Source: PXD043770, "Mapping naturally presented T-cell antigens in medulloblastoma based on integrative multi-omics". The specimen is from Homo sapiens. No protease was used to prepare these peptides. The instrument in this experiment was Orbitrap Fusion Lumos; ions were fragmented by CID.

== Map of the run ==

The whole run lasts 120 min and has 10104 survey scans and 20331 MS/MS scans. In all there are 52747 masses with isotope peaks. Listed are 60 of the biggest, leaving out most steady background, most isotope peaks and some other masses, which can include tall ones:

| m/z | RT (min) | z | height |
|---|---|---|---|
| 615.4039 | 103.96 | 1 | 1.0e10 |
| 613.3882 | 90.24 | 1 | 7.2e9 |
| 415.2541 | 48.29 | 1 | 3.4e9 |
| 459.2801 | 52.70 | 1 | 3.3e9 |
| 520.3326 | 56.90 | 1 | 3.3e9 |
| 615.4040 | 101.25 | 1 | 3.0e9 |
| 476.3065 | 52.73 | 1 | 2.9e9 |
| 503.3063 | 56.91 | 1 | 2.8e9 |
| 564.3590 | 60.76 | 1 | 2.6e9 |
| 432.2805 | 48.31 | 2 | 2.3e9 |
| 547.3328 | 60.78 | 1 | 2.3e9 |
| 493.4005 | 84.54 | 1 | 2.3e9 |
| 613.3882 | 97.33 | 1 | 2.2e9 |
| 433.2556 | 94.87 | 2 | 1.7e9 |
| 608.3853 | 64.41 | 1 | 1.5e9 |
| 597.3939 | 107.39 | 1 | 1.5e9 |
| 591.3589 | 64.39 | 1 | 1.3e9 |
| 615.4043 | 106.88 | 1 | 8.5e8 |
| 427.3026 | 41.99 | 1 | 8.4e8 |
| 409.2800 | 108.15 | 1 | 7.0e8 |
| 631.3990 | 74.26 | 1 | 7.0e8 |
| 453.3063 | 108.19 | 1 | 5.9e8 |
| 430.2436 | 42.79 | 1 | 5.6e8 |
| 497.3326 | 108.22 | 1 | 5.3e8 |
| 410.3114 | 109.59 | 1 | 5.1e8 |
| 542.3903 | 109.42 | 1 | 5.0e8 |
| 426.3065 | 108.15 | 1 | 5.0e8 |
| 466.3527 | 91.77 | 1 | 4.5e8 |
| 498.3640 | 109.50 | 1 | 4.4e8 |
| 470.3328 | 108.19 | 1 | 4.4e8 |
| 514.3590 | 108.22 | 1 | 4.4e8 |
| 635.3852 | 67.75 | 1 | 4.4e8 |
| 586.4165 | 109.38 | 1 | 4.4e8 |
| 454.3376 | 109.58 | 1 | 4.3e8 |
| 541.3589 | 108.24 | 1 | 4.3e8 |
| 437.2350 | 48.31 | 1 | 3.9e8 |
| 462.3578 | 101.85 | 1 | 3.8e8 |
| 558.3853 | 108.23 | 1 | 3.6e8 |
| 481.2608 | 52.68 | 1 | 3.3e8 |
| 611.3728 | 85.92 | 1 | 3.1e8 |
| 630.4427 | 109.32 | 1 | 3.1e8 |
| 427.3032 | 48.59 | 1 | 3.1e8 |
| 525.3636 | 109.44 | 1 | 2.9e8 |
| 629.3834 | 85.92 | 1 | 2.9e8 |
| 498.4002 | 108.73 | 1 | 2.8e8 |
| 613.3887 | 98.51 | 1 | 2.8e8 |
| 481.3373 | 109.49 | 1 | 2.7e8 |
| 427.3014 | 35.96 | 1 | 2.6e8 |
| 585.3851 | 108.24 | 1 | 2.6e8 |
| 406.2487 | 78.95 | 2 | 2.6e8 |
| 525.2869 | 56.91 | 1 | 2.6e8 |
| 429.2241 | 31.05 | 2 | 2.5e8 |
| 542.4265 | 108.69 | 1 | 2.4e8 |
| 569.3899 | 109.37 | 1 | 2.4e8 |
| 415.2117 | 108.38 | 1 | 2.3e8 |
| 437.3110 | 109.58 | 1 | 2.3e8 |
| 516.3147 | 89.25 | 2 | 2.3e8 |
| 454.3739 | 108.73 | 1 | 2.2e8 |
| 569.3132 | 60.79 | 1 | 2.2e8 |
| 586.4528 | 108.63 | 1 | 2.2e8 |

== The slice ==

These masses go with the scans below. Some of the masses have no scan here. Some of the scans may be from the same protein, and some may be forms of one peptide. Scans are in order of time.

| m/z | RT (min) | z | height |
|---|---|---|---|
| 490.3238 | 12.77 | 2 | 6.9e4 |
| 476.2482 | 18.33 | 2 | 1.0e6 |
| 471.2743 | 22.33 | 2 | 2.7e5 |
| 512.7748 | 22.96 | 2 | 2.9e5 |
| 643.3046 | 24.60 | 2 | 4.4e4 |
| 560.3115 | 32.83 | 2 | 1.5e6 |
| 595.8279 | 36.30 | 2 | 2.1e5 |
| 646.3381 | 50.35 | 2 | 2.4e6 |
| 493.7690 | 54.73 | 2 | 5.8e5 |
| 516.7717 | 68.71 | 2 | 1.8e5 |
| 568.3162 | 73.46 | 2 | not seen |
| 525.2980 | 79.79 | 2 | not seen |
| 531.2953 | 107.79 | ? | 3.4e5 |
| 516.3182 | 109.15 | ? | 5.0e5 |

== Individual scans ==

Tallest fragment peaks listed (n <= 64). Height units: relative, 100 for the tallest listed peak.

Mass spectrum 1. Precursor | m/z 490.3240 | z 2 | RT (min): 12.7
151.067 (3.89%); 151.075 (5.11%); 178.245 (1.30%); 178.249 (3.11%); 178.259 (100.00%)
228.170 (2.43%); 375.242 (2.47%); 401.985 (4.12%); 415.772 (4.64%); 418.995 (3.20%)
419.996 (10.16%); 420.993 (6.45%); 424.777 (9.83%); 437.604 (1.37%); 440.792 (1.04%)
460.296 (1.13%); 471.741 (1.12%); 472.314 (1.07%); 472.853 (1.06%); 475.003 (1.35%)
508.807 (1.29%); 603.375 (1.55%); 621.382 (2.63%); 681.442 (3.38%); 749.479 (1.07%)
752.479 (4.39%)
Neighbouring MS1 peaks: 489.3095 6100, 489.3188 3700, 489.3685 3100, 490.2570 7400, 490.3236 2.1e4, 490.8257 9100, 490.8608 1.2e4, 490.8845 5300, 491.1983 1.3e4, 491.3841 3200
Best hit: VKAHGKKVL
How sure: confident
Fragment ions:
b2	228.170
b7²⁺	375.242
b8-H2O²⁺	415.772
b8²⁺	424.777
y8²⁺	440.792
b6-H2O	603.375
b6	621.382
y6	681.442
b7	749.479
y7	752.479

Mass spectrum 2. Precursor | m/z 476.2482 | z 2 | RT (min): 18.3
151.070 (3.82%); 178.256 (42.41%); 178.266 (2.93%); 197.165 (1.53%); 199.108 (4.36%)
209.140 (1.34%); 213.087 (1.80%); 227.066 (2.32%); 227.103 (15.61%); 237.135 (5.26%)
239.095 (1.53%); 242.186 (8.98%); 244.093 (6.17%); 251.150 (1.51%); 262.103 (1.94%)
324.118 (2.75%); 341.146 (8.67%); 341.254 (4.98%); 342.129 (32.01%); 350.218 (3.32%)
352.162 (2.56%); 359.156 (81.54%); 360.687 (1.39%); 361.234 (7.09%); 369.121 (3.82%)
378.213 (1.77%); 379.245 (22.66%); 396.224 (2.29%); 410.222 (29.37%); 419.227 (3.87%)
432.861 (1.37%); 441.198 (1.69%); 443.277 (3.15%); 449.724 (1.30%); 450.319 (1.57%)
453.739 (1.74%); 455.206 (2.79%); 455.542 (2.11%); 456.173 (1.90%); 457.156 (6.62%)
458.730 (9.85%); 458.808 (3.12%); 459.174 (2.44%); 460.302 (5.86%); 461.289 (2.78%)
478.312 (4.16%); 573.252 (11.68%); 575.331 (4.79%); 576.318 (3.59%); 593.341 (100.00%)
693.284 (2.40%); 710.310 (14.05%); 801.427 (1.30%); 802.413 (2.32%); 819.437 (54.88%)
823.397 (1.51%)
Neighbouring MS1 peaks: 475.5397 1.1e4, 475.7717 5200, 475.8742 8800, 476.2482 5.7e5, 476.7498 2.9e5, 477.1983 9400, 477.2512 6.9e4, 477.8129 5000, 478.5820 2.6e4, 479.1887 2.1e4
Best hit: KLHVDPEN
How sure: confident
Fragment ions:
int PE-CO	199.108
int HV-CO	209.140
int DP	213.087
int PE	227.103
int HV	237.135
b2	242.186
y2-H2O	244.093
int LH	251.150
y2	262.103
y3-H2O	341.146
y3-NH3	342.129
int LHV	350.218
int HVD	352.162
y3	359.156
b3-H2O	361.234
b3	379.245
b7²⁺	410.222
int VDPE	441.198
a4	450.319
y4-H2O	456.173
y4-NH3	457.156
b4-H2O	460.302
b4-NH3	461.289
b4	478.312
y5	573.252
b5-H2O	575.331
b5-NH3	576.318
b5	593.341
y6-NH3	693.284
y6	710.310
b7-H2O	801.427
b7-NH3	802.413
b7	819.437
y7	823.397

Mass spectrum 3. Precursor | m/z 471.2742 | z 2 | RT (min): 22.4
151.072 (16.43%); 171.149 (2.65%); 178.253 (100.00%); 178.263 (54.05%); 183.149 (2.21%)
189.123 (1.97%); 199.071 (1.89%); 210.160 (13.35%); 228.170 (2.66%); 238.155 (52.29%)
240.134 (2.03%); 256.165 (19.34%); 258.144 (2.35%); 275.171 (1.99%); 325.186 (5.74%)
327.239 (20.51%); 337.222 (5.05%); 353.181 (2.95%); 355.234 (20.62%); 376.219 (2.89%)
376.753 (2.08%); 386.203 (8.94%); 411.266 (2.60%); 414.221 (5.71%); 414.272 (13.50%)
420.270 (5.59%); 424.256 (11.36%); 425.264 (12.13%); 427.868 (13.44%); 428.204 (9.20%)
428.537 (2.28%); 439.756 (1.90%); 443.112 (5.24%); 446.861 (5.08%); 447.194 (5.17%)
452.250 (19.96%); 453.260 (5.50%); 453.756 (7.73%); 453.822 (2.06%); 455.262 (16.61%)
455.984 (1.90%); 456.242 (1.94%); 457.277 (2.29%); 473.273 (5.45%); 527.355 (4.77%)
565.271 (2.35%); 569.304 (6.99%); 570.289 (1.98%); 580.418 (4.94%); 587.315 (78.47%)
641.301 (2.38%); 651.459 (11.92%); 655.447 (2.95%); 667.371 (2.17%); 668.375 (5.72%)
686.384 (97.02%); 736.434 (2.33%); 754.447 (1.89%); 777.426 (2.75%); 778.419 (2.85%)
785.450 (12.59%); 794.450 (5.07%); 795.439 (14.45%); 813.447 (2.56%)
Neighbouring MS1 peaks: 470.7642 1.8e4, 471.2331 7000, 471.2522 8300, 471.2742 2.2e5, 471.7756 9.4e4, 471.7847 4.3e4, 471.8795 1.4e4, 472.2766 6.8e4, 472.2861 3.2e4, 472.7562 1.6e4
Best hit: QLLNPTQK
How sure: fairly confident
Fragment ions:
y2-NH3	258.144
y2	275.171
int LNP	325.186
a3	327.239
b3-H2O	337.222
b3	355.234
y3	376.219
b4-NH3	452.250
y4-H2O	455.262
y4-NH3	456.242
y4	473.273
y5-H2O	569.304
y5-NH3	570.289
y5	587.315
b6	667.371
b7-H2O	777.426
b7-NH3	778.419
b7	795.439

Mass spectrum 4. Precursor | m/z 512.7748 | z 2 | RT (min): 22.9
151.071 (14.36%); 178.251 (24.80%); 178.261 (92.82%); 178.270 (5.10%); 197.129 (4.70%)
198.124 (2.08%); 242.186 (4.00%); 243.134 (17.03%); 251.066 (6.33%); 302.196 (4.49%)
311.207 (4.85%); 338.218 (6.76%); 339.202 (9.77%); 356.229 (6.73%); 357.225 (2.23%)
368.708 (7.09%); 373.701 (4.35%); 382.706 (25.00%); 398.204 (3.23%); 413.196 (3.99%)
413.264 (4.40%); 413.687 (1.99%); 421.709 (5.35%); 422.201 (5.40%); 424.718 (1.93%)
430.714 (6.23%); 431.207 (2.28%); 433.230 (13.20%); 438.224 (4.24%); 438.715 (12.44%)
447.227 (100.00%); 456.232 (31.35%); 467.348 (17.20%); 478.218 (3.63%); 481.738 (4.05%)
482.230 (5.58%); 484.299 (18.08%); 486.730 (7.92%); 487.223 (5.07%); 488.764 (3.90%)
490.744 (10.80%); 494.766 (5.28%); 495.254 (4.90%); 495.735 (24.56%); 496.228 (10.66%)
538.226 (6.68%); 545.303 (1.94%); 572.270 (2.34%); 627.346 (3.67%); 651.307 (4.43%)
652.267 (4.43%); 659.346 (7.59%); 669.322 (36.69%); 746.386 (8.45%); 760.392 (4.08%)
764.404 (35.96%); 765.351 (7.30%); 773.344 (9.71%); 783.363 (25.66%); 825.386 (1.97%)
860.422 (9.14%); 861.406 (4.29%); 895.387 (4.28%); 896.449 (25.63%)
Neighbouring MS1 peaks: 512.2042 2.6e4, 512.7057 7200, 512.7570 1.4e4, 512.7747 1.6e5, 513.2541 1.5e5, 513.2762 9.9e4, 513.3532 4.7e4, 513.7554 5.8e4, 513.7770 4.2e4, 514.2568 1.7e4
Best hit: KLNPSSHEL
How sure: confident
Fragment ions:
b2	242.186
y2-H2O	243.134
b3-H2O	338.218
b3-NH3	339.202
b3	356.229
b7-H2O²⁺	373.701
b7²⁺	382.706
y3	398.204
b8-H2O²⁺	438.224
b8-NH3²⁺	438.715
b8²⁺	447.227
int PSSHE	538.226
y5	572.270
b6	627.346
y6-H2O	651.307
y6	669.322
b7	764.404
y7-H2O	765.351
y7	783.363
y8	896.449

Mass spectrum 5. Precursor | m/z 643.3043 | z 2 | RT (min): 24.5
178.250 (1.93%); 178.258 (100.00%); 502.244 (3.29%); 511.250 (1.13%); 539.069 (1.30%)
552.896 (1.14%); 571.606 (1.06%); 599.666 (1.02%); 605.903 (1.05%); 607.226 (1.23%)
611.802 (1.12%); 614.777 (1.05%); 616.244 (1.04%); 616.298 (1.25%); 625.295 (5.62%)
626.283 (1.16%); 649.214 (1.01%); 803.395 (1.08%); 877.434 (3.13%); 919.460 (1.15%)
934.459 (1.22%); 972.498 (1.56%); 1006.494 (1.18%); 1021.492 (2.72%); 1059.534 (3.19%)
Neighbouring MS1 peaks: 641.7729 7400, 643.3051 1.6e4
Best hit: YTSGPGSRISSSS
How sure: fairly confident
Fragment ions:
y11-H2O²⁺	502.244
y11²⁺	511.250
y9	877.434
b9	919.460
y10	934.459
b10	1006.494
y11	1021.492

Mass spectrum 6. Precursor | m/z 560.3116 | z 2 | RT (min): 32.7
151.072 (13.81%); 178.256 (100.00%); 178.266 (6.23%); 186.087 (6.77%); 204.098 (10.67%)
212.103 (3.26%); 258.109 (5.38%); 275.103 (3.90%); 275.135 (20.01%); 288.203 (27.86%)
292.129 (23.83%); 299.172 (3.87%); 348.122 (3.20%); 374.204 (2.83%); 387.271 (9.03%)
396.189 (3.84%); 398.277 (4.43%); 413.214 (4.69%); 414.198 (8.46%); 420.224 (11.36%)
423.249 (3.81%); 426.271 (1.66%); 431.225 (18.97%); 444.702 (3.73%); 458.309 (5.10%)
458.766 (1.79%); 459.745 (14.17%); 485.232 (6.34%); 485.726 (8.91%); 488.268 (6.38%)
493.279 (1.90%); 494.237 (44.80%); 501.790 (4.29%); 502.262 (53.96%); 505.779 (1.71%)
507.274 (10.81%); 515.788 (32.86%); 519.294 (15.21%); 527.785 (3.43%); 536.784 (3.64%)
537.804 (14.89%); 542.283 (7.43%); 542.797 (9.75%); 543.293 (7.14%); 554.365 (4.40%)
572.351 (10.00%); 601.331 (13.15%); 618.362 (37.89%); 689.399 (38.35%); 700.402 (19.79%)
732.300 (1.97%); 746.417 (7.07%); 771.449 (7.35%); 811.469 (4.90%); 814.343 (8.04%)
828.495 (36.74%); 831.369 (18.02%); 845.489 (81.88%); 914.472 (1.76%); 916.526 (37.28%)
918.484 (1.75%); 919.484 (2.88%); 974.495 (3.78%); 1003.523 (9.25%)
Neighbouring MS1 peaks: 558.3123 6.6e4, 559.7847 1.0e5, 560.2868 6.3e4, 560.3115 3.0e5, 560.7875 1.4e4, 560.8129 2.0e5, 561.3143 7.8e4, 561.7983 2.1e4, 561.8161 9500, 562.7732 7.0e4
Best hit: YQKVVAGVANA
How sure: confident
Fragment ions:
y2-H2O	186.087
y2	204.098
y3-NH3	258.109
b2-NH3	275.103
y3	275.135
b2	292.129
int AGVA	299.172
y4	374.204
int KVVA	398.277
y5-NH3	414.198
b3	420.224
b8²⁺	423.249
y5	431.225
b9²⁺	458.766
y6-NH3	485.232
y6	502.262
b10-NH3²⁺	507.274
b10²⁺	515.788
b4	519.294
y7	601.331
b5	618.362
b6	689.399
y8	700.402
b7	746.417
y9-NH3	811.469
y9	828.495
b8	845.489
b9	916.526

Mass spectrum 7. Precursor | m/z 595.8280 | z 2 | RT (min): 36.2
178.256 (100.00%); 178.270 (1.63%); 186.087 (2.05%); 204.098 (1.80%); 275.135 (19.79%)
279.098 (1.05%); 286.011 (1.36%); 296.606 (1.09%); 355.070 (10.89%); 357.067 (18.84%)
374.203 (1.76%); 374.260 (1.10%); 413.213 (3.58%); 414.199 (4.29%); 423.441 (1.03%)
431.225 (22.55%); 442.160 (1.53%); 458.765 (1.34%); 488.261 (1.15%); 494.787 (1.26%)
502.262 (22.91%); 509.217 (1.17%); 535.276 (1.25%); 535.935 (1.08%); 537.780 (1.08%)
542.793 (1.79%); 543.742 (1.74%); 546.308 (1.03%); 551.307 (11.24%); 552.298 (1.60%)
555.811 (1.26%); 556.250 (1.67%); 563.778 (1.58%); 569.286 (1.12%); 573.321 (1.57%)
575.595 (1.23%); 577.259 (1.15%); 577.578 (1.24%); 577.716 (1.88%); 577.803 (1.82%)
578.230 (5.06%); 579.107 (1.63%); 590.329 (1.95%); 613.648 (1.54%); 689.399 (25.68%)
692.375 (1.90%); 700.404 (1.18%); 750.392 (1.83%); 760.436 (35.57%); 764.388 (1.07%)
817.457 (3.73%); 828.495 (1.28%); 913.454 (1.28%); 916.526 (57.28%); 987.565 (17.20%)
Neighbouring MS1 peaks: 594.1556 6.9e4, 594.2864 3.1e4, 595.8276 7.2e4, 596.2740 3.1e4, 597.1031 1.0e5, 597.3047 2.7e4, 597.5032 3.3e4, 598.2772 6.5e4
Compared with scan 6, the neutral mass is about 71.03 Da heavier. Recurring here: that scan's y2, y3, y4, y5, y6, y8 and y9. Moved by the same mass: that scan's b4 to 590.329 (b5 here), b5 to 689.399 (b6 here), b6 to 760.436 (b7 here), b7 to 817.457 (b8 here), b8 to 916.526 (b9 here).
Best hit: AYQKVVAGVANA
How sure: confident
Fragment ions:
y2-H2O	186.087
y2	204.098
y3	275.135
y4	374.203
y5-NH3	414.199
y5	431.225
b9²⁺	458.765
y6	502.262
b11-NH3²⁺	542.793
b11²⁺	551.307
b5	590.329
b6	689.399
y8	700.404
b7	760.436
b8	817.457
y9	828.495
b9	916.526
b10	987.565

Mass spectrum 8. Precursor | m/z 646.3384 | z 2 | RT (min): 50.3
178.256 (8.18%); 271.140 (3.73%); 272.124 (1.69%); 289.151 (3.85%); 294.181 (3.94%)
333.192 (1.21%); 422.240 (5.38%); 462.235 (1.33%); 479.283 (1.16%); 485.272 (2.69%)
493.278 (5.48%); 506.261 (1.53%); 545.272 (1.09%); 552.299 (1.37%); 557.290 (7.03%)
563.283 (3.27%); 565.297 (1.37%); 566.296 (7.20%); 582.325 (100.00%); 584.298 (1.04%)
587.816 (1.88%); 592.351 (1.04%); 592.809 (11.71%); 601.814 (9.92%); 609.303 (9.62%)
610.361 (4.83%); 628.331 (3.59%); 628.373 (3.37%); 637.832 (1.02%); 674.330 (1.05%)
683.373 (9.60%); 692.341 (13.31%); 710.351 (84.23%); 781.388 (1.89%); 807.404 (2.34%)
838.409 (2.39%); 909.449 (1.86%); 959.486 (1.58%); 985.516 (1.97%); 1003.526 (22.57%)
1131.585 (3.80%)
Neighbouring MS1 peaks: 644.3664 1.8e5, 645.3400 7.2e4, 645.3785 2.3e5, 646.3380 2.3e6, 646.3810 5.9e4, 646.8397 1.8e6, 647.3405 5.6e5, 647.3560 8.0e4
Best hit: FGKEFTPPVQAA
How sure: confident
Fragment ions:
y3-H2O	271.140
y3-NH3	272.124
y3	289.151
int PPV	294.181
b3	333.192
int PPVQ	422.240
b4	462.235
y5	485.272
int PPVQA	493.278
int KEFT	506.261
b10-H2O²⁺	557.290
y6-NH3	565.297
b10²⁺	566.296
y6	582.325
b11-H2O²⁺	592.809
b11²⁺	601.814
b5	609.303
y7	683.373
b6-H2O	692.341
b6	710.351
b7	807.404
y9	959.486
b9-H2O	985.516
b9	1003.526
b10	1131.585

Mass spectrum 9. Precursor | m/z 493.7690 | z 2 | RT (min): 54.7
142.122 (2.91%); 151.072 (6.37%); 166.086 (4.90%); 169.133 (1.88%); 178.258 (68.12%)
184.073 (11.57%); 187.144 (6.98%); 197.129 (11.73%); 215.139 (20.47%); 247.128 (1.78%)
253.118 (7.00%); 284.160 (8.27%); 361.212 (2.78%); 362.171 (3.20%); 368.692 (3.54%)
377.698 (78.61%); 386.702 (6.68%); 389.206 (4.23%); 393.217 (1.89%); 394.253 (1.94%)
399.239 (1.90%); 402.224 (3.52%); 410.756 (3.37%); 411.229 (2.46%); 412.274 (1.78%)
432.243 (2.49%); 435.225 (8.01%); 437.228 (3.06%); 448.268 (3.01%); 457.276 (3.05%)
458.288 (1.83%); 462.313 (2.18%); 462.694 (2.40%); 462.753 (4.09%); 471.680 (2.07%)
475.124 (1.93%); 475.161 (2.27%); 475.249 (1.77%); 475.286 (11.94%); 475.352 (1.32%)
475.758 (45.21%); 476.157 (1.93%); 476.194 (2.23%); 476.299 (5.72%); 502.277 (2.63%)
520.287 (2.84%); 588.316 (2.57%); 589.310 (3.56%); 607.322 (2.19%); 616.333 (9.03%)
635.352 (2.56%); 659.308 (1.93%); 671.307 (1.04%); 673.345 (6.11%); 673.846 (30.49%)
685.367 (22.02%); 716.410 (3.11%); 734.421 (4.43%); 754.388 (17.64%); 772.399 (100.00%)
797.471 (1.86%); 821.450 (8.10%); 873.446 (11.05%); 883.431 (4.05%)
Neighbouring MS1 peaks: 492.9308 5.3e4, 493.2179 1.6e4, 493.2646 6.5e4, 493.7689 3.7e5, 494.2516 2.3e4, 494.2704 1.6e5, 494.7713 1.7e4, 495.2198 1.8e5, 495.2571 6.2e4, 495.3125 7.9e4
Best hit: ITSPVHVSF
How sure: confident
Fragment ions:
y1	166.086
a2	187.144
b2-H2O	197.129
b2	215.139
y2	253.118
b3-H2O	284.160
y7-H2O²⁺	377.698
y7²⁺	386.702
b8-H2O²⁺	402.224
b8²⁺	411.229
y8²⁺	437.228
int PVHVS	520.287
y5	588.316
b6	635.352
y6	685.367
b7-H2O	716.410
b7	734.421
y7-H2O	754.388
y7	772.399
b8	821.450
y8	873.446

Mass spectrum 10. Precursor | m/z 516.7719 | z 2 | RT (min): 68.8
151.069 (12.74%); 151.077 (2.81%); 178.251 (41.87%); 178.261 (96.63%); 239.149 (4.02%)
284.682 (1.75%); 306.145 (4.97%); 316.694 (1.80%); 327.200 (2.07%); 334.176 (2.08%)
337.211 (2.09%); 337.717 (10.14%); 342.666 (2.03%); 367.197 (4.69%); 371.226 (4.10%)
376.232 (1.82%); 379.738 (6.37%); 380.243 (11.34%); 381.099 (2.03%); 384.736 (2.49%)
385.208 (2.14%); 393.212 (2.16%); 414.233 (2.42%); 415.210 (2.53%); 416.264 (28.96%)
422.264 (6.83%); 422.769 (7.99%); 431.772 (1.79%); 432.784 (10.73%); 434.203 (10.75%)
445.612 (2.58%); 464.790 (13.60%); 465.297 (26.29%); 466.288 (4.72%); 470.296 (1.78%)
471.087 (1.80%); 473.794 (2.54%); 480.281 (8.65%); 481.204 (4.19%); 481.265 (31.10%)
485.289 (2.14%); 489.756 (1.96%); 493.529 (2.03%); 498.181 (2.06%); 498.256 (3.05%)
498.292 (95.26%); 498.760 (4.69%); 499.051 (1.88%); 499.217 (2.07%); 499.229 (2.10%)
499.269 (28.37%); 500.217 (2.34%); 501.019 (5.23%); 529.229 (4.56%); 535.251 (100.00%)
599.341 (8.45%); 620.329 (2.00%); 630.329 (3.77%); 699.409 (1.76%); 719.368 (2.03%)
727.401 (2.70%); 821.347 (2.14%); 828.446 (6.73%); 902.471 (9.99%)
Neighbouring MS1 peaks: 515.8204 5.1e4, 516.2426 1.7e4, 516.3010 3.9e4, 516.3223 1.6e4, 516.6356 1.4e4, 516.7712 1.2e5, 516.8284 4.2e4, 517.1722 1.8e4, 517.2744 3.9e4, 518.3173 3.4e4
Best hit: EALALTQTW
How sure: confident
Fragment ions:
y2	306.145
b4-H2O	367.197
b4	385.208
int ALTQ	414.233
y3	434.203
a5	470.296
b5-H2O	480.281
b5	498.292
y4	535.251
b6	599.341
y5-H2O	630.329
y6	719.368
b7	727.401
b8	828.446

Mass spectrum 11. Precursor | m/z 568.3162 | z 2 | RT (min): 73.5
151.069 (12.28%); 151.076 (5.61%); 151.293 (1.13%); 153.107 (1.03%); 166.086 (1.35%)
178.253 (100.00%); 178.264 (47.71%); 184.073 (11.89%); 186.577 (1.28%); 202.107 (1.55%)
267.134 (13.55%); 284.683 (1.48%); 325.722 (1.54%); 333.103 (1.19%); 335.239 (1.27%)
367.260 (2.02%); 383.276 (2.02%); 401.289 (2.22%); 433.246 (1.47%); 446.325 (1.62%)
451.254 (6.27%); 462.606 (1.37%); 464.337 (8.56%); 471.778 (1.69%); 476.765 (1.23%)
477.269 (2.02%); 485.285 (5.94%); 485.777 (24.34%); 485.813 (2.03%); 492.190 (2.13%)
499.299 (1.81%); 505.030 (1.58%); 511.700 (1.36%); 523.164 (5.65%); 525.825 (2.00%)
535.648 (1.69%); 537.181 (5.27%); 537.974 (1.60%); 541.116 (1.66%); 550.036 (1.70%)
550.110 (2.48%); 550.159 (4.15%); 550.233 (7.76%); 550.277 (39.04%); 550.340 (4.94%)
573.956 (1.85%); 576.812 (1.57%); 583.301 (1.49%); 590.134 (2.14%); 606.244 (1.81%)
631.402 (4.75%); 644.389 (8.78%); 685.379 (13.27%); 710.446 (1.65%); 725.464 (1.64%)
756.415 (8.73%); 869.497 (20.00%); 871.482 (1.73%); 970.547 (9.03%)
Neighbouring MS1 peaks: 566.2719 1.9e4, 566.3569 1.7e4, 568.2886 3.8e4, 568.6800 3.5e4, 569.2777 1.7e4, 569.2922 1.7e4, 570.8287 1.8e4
Best hit: RTQLWALTF
How sure: confident
Fragment ions:
y1	166.086
y2	267.134
y4-H2O	433.246
y4	451.254
b8²⁺	485.777
b4	499.299
b5	685.379
b6	756.415
b7	869.497
b8	970.547

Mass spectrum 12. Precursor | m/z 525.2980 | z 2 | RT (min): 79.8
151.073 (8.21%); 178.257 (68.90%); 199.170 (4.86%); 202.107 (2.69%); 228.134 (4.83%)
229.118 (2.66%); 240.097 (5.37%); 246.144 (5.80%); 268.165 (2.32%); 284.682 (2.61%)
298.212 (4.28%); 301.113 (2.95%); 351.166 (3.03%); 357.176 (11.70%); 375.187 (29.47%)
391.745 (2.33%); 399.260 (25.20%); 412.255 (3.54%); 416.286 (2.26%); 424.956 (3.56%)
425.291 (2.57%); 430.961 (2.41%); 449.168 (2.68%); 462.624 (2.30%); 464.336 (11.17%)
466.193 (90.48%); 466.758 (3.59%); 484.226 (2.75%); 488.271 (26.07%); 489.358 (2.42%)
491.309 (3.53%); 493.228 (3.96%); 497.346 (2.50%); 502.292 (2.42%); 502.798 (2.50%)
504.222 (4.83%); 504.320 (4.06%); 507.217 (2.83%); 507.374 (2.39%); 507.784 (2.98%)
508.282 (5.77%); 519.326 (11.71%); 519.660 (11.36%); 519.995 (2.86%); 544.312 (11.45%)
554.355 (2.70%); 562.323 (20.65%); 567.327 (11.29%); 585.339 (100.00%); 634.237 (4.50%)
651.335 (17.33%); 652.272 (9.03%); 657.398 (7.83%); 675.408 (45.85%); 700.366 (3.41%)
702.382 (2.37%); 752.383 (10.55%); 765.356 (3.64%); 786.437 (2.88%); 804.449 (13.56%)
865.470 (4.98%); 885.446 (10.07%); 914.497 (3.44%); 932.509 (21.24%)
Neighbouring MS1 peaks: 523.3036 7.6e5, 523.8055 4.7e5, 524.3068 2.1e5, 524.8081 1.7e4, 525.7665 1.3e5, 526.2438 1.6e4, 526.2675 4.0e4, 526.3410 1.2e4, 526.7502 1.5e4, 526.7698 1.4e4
Best hit: ALLTYLEQV
How sure: confident
Fragment ions:
y2-H2O	228.134
y2-NH3	229.118
y2	246.144
b3	298.212
y3-H2O	357.176
y3	375.187
b4	399.260
y4	488.271
b5-H2O	544.312
b5	562.323
y5	651.335
b6-H2O	657.398
b6	675.408
y6	752.383
b7-H2O	786.437
b7	804.449
y7	865.470
b8-H2O	914.497
b8	932.509

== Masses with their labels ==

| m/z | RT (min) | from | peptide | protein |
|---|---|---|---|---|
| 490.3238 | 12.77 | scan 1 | VKAHGKKVL | HBB (or a close relative) |
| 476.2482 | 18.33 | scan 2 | KLHVDPEN | HBB (or a close relative) |
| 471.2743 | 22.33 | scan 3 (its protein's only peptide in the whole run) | QLLNPTQK | ZNF605 (rests on one peptide) |
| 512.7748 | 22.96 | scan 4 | KLNPSSHEL | ZIC1 |
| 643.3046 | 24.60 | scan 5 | YTSGPGSRISSSS | KRT8 (or a close relative) |
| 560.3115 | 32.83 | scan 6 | YQKVVAGVANA | HBB (or a close relative) |
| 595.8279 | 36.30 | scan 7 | AYQKVVAGVANA | HBB (or a close relative) |
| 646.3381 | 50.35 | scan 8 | FGKEFTPPVQAA | HBB (or a close relative) |
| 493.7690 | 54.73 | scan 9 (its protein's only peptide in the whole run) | ITSPVHVSF | NFATC1 (rests on one peptide) |
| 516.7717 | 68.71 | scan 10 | EALALTQTW | HLA-E |
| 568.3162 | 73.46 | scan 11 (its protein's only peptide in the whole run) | RTQLWALTF | MED23 (rests on one peptide) |
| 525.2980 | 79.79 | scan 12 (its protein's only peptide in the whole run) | ALLTYLEQV | CPXM1 (rests on one peptide) |
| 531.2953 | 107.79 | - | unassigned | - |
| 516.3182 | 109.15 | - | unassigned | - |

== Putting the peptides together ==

- Scans 1, 2, 6, 7 and 8: 5 peptides of Hemoglobin subunit beta (HBB, P68871). These scans cover residues 61-69, 96-103 and 119-141 of its 147 residues. 4 of the peptides could also come from a close relative.